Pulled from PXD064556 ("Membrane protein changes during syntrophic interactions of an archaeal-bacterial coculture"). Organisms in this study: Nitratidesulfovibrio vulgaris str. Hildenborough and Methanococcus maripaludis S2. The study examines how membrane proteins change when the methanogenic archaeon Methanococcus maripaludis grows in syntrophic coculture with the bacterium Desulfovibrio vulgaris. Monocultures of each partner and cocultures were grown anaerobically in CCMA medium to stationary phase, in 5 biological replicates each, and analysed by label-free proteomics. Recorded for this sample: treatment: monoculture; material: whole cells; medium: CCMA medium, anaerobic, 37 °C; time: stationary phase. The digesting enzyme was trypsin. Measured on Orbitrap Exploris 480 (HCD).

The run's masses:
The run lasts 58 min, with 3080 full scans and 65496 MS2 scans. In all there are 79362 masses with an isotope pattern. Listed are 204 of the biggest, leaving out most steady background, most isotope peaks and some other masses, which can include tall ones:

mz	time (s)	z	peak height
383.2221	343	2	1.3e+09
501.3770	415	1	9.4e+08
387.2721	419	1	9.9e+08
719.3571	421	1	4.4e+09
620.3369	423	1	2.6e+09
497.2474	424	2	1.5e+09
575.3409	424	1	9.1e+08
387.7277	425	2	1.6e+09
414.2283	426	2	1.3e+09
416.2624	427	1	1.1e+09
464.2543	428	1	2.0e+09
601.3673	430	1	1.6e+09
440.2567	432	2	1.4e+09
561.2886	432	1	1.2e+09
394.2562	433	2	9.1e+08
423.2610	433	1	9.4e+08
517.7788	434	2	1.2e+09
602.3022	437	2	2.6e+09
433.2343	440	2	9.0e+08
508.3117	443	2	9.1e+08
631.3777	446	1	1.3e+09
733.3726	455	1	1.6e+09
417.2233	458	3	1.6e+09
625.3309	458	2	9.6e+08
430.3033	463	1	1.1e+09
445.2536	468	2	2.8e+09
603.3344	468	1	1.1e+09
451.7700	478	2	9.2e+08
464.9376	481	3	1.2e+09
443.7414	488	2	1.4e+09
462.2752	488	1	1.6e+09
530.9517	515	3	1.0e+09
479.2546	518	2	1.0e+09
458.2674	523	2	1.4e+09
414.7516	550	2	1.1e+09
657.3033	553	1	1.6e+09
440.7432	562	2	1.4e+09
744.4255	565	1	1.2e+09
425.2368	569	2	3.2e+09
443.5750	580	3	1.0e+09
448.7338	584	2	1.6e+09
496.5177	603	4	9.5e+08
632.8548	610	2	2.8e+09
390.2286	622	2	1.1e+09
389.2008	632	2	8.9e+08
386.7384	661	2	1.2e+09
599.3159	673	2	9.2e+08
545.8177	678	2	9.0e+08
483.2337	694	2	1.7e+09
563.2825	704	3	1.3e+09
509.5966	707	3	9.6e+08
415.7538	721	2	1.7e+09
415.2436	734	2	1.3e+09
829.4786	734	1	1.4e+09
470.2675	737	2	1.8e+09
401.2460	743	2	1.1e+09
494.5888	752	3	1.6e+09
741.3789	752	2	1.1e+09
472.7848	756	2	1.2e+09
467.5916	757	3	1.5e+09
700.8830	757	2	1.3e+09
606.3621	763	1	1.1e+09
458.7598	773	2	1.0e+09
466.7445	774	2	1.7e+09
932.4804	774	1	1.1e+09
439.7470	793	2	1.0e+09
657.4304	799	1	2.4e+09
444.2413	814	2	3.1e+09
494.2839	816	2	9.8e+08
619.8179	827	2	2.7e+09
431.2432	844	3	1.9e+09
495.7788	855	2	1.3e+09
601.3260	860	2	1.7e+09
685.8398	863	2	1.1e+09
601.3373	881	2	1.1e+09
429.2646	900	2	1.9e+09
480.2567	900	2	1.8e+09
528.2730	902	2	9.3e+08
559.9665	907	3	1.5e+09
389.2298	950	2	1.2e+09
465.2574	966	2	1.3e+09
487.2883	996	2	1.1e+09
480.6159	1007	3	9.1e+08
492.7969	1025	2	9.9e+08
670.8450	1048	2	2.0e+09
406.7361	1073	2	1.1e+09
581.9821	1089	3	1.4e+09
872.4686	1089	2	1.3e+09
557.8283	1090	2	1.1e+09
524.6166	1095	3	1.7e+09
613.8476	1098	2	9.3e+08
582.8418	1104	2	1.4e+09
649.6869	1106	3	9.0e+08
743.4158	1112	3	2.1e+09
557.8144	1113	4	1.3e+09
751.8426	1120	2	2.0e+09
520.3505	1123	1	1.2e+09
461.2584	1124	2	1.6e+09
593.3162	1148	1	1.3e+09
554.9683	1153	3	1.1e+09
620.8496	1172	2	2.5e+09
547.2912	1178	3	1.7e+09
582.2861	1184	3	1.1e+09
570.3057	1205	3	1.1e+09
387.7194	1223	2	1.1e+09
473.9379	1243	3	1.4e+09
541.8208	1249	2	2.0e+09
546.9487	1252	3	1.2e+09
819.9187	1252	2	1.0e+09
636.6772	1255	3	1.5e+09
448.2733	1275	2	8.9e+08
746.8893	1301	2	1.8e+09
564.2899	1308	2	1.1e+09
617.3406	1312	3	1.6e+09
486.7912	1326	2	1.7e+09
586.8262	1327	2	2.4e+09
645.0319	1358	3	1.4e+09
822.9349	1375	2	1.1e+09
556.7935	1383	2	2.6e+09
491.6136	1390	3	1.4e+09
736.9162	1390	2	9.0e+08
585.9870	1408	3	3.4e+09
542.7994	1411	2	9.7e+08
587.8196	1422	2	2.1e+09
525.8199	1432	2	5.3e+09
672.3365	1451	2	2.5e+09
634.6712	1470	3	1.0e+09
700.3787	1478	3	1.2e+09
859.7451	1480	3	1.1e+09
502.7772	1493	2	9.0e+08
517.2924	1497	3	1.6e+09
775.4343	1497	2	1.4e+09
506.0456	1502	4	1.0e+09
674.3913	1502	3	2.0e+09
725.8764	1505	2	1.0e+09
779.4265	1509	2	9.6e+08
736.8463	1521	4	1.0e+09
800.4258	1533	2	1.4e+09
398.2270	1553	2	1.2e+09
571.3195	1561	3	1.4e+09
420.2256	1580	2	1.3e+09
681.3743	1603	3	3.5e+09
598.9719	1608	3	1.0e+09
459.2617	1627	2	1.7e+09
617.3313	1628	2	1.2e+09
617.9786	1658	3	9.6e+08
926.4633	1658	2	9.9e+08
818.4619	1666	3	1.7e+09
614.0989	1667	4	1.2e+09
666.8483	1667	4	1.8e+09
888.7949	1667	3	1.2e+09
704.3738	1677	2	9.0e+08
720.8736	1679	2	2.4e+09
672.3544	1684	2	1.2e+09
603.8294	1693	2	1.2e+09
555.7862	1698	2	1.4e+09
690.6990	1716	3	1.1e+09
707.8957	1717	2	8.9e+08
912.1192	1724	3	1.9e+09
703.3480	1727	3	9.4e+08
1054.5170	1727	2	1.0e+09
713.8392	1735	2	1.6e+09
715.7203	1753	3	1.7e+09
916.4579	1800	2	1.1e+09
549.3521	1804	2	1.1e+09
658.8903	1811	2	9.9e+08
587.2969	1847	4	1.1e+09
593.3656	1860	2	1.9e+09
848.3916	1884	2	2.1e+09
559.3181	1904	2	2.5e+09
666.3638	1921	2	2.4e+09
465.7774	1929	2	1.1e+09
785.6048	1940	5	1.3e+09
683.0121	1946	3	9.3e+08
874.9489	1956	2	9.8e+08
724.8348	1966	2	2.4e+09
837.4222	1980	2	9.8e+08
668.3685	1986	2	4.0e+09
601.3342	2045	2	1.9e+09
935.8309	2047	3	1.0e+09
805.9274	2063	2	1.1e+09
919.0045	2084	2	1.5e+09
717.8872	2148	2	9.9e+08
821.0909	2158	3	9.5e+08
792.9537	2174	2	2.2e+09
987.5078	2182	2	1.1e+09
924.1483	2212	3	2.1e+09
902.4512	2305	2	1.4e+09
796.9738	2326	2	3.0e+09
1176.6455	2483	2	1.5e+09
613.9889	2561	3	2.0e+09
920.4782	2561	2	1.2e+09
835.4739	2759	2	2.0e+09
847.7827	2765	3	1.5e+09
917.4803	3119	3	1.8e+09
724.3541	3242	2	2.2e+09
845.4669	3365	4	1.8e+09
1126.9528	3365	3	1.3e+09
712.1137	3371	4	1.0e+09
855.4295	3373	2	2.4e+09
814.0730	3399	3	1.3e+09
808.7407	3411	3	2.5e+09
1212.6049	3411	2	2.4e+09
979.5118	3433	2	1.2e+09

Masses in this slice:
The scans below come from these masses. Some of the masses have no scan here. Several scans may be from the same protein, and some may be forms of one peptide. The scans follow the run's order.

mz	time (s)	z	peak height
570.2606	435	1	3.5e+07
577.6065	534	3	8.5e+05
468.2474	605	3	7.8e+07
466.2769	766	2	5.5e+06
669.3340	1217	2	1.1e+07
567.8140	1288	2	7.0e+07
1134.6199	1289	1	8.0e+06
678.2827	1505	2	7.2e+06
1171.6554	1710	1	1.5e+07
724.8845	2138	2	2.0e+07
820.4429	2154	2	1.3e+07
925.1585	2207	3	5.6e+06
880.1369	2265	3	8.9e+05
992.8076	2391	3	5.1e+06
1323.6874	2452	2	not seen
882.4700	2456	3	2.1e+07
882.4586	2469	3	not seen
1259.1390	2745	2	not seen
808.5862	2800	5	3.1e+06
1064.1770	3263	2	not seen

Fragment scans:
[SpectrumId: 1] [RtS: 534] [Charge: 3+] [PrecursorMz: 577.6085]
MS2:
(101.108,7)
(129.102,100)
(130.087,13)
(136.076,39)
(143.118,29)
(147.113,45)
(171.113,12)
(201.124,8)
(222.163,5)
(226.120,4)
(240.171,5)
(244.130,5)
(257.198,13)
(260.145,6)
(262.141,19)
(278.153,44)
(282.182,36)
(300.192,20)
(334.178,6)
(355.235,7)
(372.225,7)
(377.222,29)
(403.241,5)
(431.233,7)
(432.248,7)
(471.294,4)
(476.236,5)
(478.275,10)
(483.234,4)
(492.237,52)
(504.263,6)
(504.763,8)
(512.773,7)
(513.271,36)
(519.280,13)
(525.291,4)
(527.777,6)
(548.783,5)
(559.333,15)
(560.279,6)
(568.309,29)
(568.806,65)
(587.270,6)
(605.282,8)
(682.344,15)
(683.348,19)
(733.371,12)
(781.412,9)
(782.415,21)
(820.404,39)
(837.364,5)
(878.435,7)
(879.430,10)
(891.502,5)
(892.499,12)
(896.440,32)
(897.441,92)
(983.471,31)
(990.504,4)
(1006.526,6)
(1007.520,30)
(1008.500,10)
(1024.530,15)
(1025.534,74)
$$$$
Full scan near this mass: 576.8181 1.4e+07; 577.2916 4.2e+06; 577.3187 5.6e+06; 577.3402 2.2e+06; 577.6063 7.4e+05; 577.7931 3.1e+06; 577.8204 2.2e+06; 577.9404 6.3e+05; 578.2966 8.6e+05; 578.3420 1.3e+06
Peak assignments: no ion series assigned
Candidates, best first: no reliable match
Seems to contain ions of: KKDVYSGLDK [z=2] - y1 147.113, b2 257.198, y2 262.141, b3 372.225, y4 432.248, b4 471.294, y5 519.280, y6 682.344, y7 781.412, y8 896.440, b9 1006.526, y9 1024.530

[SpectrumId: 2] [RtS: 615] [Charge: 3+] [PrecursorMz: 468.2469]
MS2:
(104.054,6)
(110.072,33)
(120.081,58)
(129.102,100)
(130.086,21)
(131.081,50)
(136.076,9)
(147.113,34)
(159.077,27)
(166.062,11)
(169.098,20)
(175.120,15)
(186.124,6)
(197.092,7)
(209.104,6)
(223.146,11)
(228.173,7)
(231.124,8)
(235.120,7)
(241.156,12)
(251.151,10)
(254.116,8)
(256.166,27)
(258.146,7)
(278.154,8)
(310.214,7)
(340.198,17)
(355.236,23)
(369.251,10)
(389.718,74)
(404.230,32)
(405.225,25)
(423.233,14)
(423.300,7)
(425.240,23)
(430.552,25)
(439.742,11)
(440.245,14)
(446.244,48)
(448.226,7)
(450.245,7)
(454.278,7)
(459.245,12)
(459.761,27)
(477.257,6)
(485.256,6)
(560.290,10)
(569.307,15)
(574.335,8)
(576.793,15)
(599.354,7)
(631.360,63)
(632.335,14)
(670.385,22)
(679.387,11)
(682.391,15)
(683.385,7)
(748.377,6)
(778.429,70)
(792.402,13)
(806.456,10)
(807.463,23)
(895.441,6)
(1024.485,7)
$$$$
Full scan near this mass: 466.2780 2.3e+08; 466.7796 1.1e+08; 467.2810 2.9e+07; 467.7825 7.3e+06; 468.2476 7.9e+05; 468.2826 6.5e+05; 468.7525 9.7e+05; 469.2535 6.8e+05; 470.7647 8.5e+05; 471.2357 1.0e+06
Peak assignments:
ion	m/z
y1	175.120
y3	423.233
y4	560.290
y6	748.377
y7	895.441
y7++	448.226
y8	1024.485
y9++	576.793
y10+++	430.552
b2	251.151
y3-H2O	405.225
imm(H)	110.072
imm(F)	120.081
Candidates, best first:
  IHKEFSTHTFR | 0.99
Source protein: Phage integrase (xerD-like, Q6M017)

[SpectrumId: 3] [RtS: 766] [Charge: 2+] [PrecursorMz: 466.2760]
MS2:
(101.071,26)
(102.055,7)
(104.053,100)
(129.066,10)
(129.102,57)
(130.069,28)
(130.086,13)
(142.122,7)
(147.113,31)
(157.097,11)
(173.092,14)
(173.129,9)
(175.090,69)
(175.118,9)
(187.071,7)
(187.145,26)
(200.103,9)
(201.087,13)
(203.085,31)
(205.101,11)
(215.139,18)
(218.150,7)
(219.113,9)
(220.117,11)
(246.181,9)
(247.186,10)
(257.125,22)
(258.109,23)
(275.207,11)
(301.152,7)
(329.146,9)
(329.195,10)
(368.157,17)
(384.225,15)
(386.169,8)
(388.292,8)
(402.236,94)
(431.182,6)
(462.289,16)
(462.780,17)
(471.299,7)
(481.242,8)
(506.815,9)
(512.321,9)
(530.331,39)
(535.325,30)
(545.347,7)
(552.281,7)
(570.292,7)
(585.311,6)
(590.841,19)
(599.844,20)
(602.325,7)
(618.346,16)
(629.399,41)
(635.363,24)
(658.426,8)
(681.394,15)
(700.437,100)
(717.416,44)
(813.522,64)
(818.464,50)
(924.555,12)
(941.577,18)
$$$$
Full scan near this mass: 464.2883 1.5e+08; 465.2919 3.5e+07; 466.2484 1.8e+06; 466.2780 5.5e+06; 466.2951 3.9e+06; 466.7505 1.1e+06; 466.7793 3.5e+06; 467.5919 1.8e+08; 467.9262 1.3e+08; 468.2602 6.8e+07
Peak assignments:
ion	m/z
y1	147.113
y2	275.207
y3	388.292
y5	618.346
y6	717.416
y7	818.464
b2	215.139
y1-H2O	129.102
y1-NH3	130.086
a2	187.145
Candidates, best first:
  ITVDDIKK | 0.99
Source protein: Phage integrase (xerD-like, Q6M017)

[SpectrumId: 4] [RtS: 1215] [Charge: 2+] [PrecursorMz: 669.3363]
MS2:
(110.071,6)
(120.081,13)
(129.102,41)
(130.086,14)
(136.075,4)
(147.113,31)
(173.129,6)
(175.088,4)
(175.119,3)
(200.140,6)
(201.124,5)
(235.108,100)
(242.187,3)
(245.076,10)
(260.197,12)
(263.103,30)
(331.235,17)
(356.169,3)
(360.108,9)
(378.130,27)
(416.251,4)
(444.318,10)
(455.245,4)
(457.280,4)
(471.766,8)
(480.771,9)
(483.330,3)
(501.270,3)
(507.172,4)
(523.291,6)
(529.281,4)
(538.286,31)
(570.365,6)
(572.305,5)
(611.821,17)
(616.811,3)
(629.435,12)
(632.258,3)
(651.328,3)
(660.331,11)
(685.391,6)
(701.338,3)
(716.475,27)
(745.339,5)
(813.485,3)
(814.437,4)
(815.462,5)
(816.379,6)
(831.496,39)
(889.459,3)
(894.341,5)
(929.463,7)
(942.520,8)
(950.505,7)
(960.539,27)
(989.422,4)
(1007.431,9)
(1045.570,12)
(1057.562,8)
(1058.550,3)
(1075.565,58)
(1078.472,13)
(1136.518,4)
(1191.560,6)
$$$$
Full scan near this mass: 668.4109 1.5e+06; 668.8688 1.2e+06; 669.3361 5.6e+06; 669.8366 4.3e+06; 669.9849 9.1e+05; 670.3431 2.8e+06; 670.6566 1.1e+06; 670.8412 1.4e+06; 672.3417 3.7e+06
Peak assignments: no ion series assigned
Candidates, best first: no reliable match

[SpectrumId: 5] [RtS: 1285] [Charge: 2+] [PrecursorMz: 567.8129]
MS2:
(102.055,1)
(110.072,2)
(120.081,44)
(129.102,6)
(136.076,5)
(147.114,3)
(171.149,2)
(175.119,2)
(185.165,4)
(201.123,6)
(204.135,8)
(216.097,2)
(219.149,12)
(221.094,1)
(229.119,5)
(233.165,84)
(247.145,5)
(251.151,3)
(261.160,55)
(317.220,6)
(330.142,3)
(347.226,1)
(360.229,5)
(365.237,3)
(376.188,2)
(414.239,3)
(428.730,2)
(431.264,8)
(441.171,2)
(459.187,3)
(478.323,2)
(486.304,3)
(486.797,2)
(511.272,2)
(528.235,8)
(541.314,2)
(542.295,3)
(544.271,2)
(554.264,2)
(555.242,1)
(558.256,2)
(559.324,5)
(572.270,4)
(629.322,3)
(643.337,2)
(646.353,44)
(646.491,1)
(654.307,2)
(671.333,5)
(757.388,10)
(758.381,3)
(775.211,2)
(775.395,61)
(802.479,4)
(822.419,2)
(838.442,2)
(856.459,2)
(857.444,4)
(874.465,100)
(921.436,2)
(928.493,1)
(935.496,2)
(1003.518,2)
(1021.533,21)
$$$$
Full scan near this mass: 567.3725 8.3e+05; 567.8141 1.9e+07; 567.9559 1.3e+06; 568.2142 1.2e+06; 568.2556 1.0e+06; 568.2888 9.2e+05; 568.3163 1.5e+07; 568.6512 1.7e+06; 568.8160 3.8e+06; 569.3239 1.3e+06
Peak assignments:
ion	m/z
y1	147.114
y2	204.135
y3	317.220
y4	431.264
y5	559.324
y6	646.353
y7	775.395
y8	874.465
y9	1021.533
y9++	511.272
b2	261.160
b3	360.229
y1-H2O	129.102
y4-NH3	414.239
y5-NH3	542.295
y6-NH3	629.322
y7-H2O	757.388
y8-H2O	856.459
y8-NH3	857.444
y8-H2O++	428.730
y9-H2O	1003.518
a2	233.165
int VE-CO	201.123
int SQ	216.097
int FV-CO	219.149
int VE	229.119
int FV	247.145
int SQN	330.142
int FVE	376.188
int ESQN	459.187
imm(E)	102.055
imm(F)	120.081
Candidates, best first:
  LFVESQNLGK | 0.99
Source protein: Uncharacterized protein MMP0618 (MMP0618, P0CW49)

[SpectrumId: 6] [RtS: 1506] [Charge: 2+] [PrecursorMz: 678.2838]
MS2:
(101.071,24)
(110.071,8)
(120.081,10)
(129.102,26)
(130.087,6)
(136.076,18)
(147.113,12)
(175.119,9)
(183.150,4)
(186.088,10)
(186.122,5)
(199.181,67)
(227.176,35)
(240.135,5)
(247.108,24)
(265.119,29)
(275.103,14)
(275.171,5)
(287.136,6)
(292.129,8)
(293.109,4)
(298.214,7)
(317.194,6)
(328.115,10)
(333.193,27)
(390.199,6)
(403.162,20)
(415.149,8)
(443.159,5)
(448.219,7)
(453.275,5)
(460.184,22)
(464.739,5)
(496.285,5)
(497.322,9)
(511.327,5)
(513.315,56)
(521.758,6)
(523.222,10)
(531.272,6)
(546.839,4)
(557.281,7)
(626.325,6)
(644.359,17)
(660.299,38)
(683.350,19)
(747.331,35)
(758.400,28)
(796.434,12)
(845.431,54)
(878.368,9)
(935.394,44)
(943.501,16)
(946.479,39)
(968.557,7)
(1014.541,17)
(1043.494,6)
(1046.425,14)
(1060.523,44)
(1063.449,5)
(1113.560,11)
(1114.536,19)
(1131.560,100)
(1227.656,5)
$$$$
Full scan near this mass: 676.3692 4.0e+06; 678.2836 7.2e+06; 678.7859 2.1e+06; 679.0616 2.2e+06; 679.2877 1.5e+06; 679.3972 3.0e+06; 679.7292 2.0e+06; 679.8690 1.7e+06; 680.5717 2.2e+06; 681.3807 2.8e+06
Peak assignments:
ion	m/z
y1	147.113
y2	333.193
y3	448.219
y5	660.299
y6	747.331
y7	878.368
y8	935.394
y9	1063.449
b2	293.109
y1-H2O	129.102
y1-NH3	130.087
y9-NH3	1046.425
y9-H2O++	523.222
b2-H2O	275.103
b3-H2O	403.162
b4-H2O	460.184
a2	265.119
int PDD	328.115
int SPDD	415.149
imm(Q)	101.071
imm(Y)	136.076
Candidates, best first:
  EYQGMSPDDWK | 0.99
Source protein: Uncharacterized protein MMP0618 (MMP0618, P0CW49)

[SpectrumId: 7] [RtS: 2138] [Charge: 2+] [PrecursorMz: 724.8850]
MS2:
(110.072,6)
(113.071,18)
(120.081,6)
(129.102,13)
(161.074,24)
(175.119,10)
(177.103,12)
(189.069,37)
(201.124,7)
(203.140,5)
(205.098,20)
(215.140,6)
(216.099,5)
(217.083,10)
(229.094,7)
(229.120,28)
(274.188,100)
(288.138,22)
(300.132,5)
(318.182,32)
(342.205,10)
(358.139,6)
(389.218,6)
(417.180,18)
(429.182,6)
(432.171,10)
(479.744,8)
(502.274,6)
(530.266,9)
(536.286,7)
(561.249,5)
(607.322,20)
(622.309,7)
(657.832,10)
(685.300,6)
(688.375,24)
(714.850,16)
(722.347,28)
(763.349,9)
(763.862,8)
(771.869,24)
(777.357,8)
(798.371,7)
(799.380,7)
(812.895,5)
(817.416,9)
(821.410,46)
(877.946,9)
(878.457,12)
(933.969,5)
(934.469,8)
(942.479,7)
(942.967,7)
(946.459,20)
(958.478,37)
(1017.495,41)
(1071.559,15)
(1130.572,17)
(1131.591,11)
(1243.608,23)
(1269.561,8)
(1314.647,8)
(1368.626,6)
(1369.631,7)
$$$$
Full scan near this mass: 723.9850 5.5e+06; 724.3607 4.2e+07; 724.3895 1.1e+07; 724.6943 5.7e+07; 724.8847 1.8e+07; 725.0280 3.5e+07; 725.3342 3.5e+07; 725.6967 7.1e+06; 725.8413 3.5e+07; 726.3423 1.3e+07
Peak assignments:
ion	m/z
y6	688.375
y7	817.416
y8	946.459
y9	1017.495
y10	1130.572
b2	205.098
b3	318.182
y1-H2O	129.102
a2	177.103
imm(F)	120.081
Candidates, best first:
  GFLLAEEPEMAIK as its M+1 isotope | 0.99
Source protein: Uncharacterized protein MMP0618 (MMP0618, P0CW49)

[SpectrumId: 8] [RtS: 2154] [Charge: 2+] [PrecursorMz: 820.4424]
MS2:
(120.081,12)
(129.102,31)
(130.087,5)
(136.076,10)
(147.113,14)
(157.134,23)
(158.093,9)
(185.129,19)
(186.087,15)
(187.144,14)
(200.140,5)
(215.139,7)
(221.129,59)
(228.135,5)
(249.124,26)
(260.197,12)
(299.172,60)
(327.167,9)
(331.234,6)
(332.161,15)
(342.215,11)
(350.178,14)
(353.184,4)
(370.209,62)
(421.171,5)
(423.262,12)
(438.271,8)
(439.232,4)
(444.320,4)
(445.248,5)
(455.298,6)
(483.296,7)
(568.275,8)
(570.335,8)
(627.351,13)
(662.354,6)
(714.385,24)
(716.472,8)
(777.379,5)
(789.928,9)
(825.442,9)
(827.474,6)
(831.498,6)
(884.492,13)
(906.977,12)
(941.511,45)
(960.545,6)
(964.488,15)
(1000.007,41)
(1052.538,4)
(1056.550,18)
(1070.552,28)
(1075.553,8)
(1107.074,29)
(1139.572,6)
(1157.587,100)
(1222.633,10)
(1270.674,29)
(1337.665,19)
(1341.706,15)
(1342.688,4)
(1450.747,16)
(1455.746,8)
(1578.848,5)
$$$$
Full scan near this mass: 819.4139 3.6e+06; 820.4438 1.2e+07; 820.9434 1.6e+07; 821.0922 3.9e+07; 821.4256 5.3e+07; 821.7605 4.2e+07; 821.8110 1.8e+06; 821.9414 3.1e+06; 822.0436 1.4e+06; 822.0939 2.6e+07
Peak assignments:
ion	m/z
y1	147.113
y2	260.197
y3	423.262
y5	627.351
y6	714.385
y7	827.474
y8	884.492
y9	941.511
y11	1157.587
y12	1270.674
y13	1341.706
y14	1455.746
b2	185.129
b3	299.172
b4	370.209
b5	483.296
b12	1070.552
y1-H2O	129.102
y1-NH3	130.087
y11-H2O	1139.572
y13-H2O++	662.354
b4-NH3	353.184
b12-H2O	1052.538
a2	157.134
a4	342.215
a5	455.298
int NA-CO	158.093
int NA	186.087
int IN-CO	200.140
int IN	228.135
imm(F)	120.081
imm(Y)	136.076
Candidates, best first:
  AINALSEGGISGFYLK | 0.99
Source protein: Uncharacterized protein MMP0618 (MMP0618, P0CW49)
Probable co-eluting peptide: TFTIADYAKLDFDEDSGKIALK [z=3] - b2 249.124, y3 331.234, y4 444.320, y7 716.472, y8 831.498, y9 960.545, y11 1222.633, y12 1337.665, y13 1450.747, y14 1578.848

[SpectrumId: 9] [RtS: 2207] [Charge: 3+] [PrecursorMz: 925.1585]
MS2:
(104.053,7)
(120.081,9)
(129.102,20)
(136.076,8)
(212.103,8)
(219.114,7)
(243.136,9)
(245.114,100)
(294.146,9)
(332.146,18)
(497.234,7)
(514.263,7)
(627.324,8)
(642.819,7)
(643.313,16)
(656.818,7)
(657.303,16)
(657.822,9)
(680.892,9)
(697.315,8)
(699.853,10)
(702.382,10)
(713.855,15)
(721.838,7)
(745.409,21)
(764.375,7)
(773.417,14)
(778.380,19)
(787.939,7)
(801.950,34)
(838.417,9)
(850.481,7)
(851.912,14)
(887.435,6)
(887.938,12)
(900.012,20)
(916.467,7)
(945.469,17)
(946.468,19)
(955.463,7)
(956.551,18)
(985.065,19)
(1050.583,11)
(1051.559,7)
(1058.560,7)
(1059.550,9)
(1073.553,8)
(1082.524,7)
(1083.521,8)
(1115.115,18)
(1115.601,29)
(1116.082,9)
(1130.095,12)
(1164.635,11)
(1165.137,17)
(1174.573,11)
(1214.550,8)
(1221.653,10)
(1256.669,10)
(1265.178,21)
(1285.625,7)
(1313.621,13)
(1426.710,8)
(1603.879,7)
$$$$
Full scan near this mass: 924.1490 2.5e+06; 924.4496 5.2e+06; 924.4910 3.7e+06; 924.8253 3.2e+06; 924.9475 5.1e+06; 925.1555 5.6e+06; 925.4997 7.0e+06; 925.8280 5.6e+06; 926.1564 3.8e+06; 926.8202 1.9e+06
Peak assignments:
ion	m/z
y2	245.114
y3	332.146
b2++	129.102
b11++	680.892
b12++	745.409
b13++	801.950
b14++	850.481
b15++	900.012
b16++	956.551
b17++	985.065
b18++	1050.583
b19++	1115.115
b20++	1164.635
b21++	1221.653
b22++	1265.178
b22-NH3++	1256.669
int LE	243.136
imm(M)	104.053
imm(Y)	136.076
b20++ 13C	1165.137
Candidates, best first:
  KKLENDRYTLVELPVLGMEVNSPE | 0.99
Source protein: Uncharacterized protein MMP0618 (MMP0618, P0CW49)
Probable co-eluting peptide: ATGANVITNIKDLSAQDLGDAGLVEER [z=3] - b6 514.263, y6 702.382, y7 773.417, y9 945.469

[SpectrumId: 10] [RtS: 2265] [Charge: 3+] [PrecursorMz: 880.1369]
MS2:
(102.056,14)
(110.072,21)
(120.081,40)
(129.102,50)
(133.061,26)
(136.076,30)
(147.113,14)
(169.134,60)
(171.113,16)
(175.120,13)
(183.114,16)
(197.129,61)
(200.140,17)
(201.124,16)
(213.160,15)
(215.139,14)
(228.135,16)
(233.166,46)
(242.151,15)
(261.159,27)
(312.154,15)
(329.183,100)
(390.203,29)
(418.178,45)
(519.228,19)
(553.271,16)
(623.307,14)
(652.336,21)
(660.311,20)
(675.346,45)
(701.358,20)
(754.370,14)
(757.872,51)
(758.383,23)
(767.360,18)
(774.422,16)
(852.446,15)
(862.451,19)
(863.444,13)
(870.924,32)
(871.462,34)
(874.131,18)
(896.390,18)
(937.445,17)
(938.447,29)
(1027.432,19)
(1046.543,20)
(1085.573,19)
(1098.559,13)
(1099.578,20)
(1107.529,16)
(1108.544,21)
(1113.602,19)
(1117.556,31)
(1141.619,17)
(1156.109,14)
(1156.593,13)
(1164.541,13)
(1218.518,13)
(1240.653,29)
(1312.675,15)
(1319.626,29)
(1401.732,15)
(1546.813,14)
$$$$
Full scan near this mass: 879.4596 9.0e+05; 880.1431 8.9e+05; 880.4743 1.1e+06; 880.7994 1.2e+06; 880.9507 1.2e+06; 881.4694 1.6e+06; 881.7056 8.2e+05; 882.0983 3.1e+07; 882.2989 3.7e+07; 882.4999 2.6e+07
Peak assignments:
ion	m/z
y1	133.061
y3	329.183
b2	261.159
b3	390.203
b4	553.271
b5	652.336
b7	852.446
y3-NH3	312.154
y10-NH3	1085.573
a2	233.166
prec-H2O+++	874.131
imm(E)	102.056
imm(F)	120.081
imm(Y)	136.076
Candidates, best first:
  FIEYVLSEKGQEIVKNDGFLPVN | 0.90
Source protein: PBP domain-containing protein (MMP0345, Q6M0C6)

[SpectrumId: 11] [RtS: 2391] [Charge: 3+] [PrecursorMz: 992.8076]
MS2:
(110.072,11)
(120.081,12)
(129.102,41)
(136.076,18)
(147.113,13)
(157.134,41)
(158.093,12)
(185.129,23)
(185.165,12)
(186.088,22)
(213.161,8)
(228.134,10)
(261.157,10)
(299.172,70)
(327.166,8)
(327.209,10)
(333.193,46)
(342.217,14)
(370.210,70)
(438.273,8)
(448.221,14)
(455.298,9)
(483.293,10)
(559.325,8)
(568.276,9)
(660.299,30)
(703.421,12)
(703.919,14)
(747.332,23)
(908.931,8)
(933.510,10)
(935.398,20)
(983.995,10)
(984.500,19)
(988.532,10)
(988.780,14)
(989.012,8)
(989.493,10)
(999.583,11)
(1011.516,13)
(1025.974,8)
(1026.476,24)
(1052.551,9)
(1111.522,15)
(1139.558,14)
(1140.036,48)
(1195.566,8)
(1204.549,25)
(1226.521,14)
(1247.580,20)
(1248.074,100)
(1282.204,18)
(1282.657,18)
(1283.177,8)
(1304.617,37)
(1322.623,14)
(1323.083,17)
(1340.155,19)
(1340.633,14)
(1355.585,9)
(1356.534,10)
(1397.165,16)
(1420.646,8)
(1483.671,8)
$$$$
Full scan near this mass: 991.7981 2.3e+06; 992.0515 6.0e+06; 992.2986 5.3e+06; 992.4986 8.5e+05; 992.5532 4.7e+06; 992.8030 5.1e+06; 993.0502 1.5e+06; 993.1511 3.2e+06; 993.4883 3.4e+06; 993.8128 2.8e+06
Relative to scan 8, this peptide measures about 1336.53 Da heavier. Shared peaks include that scan's b2, b3, b4, b5 and y1.
Peak assignments:
ion	m/z
y1	147.113
y2	333.193
y3	448.221
y5	660.299
y6	747.332
y8	935.398
y10	1226.521
y12	1483.671
y17++	1025.974
y22++	1247.580
b2	185.129
b3	299.172
b4	370.210
b5	483.293
b25++	1322.623
y1-H2O	129.102
b12-H2O	1052.551
a2	157.134
a4	342.217
a5	455.298
int GGI	228.134
imm(F)	120.081
imm(Y)	136.076
Candidates, best first:
  AINALSEGGISGFYLKEYQGMSPDDWK | 0.99
Source protein: Uncharacterized protein MMP0618 (MMP0618, P0CW49)

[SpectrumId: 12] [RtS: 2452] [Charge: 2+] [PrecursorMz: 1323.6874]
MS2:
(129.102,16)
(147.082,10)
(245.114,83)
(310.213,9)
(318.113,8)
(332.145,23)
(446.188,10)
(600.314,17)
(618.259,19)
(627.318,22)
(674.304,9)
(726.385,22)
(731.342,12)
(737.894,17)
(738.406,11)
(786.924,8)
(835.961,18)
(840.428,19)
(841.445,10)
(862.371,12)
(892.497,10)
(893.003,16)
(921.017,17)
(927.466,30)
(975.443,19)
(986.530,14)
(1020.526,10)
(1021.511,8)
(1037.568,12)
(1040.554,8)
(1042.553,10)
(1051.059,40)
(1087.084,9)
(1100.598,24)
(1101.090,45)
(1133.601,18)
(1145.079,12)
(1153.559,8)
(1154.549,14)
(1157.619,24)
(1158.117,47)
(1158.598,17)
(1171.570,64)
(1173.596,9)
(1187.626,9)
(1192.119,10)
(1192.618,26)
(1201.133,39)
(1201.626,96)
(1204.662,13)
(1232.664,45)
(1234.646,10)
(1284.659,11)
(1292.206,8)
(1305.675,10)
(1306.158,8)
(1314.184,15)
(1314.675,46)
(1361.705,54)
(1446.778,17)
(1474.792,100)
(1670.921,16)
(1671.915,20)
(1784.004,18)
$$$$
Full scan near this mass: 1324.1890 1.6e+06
Peak assignments:
ion	m/z
y2	245.114
y3	332.145
y4	446.188
y6	674.304
y8	862.371
y9	975.443
y11	1171.570
y12	1284.659
b8	1020.526
b9	1133.601
b10	1232.664
b11	1361.705
b12	1474.792
b12++	737.894
b14	1670.921
b14++	835.961
b15	1784.004
b15++	892.497
b16++	921.017
b17++	986.530
b18++	1051.059
b19++	1100.598
b20++	1157.619
b21++	1201.133
y11-H2O	1153.559
y11-NH3	1154.549
b18-NH3++	1042.553
b21-H2O++	1192.119
b21-NH3++	1192.618
prec-H2O++	1314.184
prec-NH3++	1314.675
int LPV	310.213
int GME	318.113
int PVLGME	627.318
b15++ 13C	893.003
b19++ 13C	1101.090
b20++ 13C	1158.117
b21++ 13C	1201.626
b14 13C	1671.915
Candidates, best first:
  KLENDRYTLVELPVLGMEVNSPE as its M+1 isotope | 0.99
Source protein: Uncharacterized protein MMP0618 (MMP0618, P0CW49)

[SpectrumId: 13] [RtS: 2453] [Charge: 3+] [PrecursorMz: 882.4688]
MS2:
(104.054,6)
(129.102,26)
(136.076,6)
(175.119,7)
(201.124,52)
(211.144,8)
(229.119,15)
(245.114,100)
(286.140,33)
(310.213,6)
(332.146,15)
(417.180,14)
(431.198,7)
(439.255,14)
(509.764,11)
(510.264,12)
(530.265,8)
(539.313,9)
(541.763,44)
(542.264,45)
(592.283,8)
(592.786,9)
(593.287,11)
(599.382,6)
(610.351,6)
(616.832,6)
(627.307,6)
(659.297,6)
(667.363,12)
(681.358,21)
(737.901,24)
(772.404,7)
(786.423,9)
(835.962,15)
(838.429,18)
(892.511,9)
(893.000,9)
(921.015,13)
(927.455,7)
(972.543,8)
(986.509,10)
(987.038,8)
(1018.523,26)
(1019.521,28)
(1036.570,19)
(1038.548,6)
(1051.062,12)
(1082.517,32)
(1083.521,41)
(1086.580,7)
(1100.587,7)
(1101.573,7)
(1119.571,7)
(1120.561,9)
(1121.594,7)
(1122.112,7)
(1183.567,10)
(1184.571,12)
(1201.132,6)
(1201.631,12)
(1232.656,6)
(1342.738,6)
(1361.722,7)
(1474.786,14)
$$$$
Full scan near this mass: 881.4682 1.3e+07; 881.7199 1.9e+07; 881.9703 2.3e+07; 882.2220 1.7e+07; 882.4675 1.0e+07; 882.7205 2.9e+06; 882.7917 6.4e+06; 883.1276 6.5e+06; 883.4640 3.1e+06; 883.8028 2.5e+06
Relative to scan 9, this peptide measures about 128.07 Da lighter. The peaks in common include that scan's y2 and y3. Moved by the same mass, divided by the ion's charge: scan 9's b12++ to 681.358 (b11++ here), b13++ to 737.901 (b12++ here), b15++ to 835.962 (b14++ here), b16++ to 892.511 (b15++ here), b17++ to 921.015 (b16++ here).
Peak assignments:
ion	m/z
y2	245.114
y3	332.146
b10	1232.656
b10++	616.832
b11	1361.722
b11++	681.358
b12	1474.786
b12++	737.901
b13++	786.423
b14++	835.962
b15++	892.511
b16++	921.015
b18++	1051.062
b19++	1100.587
b21++	1201.132
int LPV	310.213
int LGME	431.198
int VELP	439.255
imm(M)	104.054
imm(Y)	136.076
b21++ 13C	1201.631
Candidates, best first:
  KLENDRYTLVELPVLGMEVNSPE | 0.90
Source protein: Uncharacterized protein MMP0618 (MMP0618, P0CW49)
Probable co-eluting peptide: DIGMLELAEKAGIKYPLIDVAVTPM[+15.9949]GNGAGHAVR [z=4] - y1 175.119, b2 229.119, b3 286.140, b4 417.180, b5 530.265, y7 667.363, y9 838.429, y11 1082.517, y12 1183.567

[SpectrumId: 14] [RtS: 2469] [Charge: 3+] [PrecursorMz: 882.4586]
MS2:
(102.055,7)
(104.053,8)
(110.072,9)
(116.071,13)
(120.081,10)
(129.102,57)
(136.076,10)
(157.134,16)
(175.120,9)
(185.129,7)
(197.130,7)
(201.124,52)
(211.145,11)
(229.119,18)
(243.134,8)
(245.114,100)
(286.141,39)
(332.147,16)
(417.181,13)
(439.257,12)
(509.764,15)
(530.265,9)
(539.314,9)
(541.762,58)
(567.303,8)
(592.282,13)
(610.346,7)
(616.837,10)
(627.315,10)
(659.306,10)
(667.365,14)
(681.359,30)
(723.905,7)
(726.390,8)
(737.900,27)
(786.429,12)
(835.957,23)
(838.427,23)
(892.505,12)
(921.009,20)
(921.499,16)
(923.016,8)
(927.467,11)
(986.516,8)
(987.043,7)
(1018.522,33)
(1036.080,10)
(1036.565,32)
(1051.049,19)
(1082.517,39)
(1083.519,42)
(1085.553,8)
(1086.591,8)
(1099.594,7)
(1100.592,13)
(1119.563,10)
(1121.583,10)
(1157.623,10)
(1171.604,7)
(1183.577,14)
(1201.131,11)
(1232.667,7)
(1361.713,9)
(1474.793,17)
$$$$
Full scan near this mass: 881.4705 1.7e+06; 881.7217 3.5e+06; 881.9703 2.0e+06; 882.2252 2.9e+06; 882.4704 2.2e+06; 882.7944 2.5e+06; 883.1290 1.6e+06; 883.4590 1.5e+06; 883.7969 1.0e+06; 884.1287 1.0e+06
The same precursor as scan 13 and at about the same time. The peaks in common include that scan's b14++, b15++, b16++, b18++, b19++, b21++, y2 and y3.
Peak assignments:
ion	m/z
y2	245.114
y3	332.147
b9++	567.303
b10	1232.667
b10++	616.837
b11	1361.713
b11++	681.359
b12	1474.793
b12++	737.900
b13++	786.429
b14++	835.957
b15++	892.505
b16++	921.009
b18++	1051.049
b19++	1100.592
b20++	1157.623
b21++	1201.131
int VELP	439.257
int PVLGME	627.315
imm(E)	102.055
imm(M)	104.053
imm(Y)	136.076
Candidates, best first:
  KLENDRYTLVELPVLGMEVNSPE | 0.99
Source protein: Uncharacterized protein MMP0618 (MMP0618, P0CW49)
Probable co-eluting peptide: DIGMLELAEKAGIKYPLIDVAVTPM[+15.9949]GNGAGHAVR [z=4] - y1 175.120, b2 229.119, b3 286.141, b4 417.181, b5 530.265, y6 610.346, b6 659.306, y7 667.365, y9 838.427, y11 1082.517, b11 1171.604

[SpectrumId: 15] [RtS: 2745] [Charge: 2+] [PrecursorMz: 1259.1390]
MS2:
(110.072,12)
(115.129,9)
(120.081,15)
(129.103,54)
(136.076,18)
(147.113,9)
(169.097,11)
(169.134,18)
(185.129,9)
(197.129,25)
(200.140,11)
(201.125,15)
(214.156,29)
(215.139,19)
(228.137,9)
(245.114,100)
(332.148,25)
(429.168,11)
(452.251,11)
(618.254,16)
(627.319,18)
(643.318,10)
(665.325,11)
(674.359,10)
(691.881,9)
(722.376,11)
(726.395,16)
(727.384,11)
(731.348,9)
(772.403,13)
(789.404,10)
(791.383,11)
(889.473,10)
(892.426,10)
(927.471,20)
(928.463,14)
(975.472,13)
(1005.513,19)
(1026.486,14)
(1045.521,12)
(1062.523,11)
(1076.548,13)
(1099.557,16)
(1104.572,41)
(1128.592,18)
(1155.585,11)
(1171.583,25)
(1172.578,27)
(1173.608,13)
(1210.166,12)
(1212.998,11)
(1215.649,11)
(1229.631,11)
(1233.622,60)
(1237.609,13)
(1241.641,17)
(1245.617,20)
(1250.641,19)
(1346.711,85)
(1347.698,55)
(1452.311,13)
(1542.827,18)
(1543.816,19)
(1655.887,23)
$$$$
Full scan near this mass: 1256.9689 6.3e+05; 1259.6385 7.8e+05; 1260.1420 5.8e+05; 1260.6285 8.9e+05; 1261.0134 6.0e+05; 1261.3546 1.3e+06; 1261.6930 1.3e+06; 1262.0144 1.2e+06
Relative to scan 14, this peptide measures about 128.09 Da lighter. Shared peaks include scan 14's y2 and y3. Moved by the same mass, divided by the ion's charge: that scan's b10 to 1104.572 (b9 here), b11 to 1233.622 (b10 here), b12 to 1346.711 (b11 here), b13++ to 722.376 (b12++ here).
Peak assignments:
ion	m/z
y2	245.114
y3	332.148
y9	975.472
y11	1171.583
b6	791.383
b7	892.426
b8	1005.513
b9	1104.572
b10	1233.622
b11	1346.711
b12++	722.376
b13	1542.827
b14	1655.887
y4-NH3	429.168
b11-NH3++	665.325
b20-NH3++	1128.592
a2	215.139
prec-NH3++	1250.641
int PV-CO	169.134
int PV	197.129
int PVLGME	627.319
imm(Y)	136.076
y11 13C	1172.578
Candidates, best first:
  LENDRYTLVELPVLGMEVNSPE | 0.99
Source protein: Uncharacterized protein MMP0618 (MMP0618, P0CW49)

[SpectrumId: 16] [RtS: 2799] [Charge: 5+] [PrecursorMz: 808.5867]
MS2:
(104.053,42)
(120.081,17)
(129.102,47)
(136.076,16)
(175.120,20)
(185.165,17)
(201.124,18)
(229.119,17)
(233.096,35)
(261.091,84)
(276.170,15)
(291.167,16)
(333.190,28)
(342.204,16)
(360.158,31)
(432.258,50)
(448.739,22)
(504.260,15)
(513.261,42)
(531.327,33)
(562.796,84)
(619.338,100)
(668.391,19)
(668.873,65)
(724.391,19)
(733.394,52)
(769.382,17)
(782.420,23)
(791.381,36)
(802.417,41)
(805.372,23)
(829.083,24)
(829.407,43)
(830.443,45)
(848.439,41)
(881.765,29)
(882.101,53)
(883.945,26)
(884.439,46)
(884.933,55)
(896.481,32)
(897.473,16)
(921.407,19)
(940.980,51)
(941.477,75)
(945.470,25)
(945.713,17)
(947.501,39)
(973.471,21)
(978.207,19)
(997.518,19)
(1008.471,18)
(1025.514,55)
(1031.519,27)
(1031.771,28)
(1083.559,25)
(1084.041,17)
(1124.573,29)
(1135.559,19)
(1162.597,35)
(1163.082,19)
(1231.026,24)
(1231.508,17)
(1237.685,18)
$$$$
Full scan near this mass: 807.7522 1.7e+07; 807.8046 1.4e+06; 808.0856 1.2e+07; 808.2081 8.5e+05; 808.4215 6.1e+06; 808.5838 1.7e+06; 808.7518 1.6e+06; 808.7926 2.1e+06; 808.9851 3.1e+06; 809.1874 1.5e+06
Peak assignments: no ion series assigned
Candidates, best first: not identified

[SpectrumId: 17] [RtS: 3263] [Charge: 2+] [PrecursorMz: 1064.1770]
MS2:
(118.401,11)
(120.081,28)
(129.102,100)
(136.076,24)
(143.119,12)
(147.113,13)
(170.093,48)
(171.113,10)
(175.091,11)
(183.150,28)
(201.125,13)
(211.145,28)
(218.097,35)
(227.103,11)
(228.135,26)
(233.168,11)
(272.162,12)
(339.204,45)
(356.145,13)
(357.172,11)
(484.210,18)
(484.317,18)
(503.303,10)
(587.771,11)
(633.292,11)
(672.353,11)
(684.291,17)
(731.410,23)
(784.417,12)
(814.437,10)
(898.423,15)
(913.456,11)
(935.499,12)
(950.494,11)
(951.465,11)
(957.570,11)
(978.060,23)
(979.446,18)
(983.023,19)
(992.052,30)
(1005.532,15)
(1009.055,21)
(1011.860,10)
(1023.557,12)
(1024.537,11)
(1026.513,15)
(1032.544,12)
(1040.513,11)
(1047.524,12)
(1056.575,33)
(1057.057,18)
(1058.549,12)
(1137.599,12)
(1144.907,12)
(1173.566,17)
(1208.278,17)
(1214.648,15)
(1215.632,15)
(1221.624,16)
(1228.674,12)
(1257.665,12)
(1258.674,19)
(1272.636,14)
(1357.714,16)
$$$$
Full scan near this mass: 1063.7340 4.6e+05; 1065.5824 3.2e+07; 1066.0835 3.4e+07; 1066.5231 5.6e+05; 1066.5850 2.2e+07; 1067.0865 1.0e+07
Peak assignments: no ion series assigned
Candidates, best first: unknown

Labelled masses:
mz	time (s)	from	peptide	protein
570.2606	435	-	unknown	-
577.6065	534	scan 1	unknown	-
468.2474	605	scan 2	IHKEFSTHTFR	xerD-like
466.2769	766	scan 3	ITVDDIKK	xerD-like
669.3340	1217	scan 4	unknown	-
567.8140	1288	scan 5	LFVESQNLGK	MMP0618
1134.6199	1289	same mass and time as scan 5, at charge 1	LFVESQNLGK	MMP0618
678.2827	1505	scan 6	EYQGMSPDDWK	MMP0618
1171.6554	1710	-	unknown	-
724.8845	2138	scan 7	GFLLAEEPEMAIK as its M+1 isotope	MMP0618
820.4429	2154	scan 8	AINALSEGGISGFYLK	MMP0618
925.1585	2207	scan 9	KKLENDRYTLVELPVLGMEVNSPE	MMP0618
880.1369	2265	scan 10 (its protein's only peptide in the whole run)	FIEYVLSEKGQEIVKNDGFLPVN	PBP domain-containing protein (Q6M0C6) (rests on one peptide)
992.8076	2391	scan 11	AINALSEGGISGFYLKEYQGMSPDDWK	MMP0618
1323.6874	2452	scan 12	KLENDRYTLVELPVLGMEVNSPE as its M+1 isotope	MMP0618
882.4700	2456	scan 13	KLENDRYTLVELPVLGMEVNSPE	MMP0618
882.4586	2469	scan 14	KLENDRYTLVELPVLGMEVNSPE	MMP0618
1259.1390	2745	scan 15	LENDRYTLVELPVLGMEVNSPE	MMP0618
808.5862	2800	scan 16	unknown	-
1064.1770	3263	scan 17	unknown	-

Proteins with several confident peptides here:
- Scans 2 and 3: 2 peptides of Phage integrase (xerD-like, Q6M017). These scans cover residues 119-129 and 164-171 of its 182 residues.
- Scans 5, 6, 7, 8, 9, 11, 12, 13, 14 and 15: 8 peptides of Uncharacterized protein MMP0618 (MMP0618, P0CW49). These scans cover residues 7-56 and 86-109 of its 109 residues.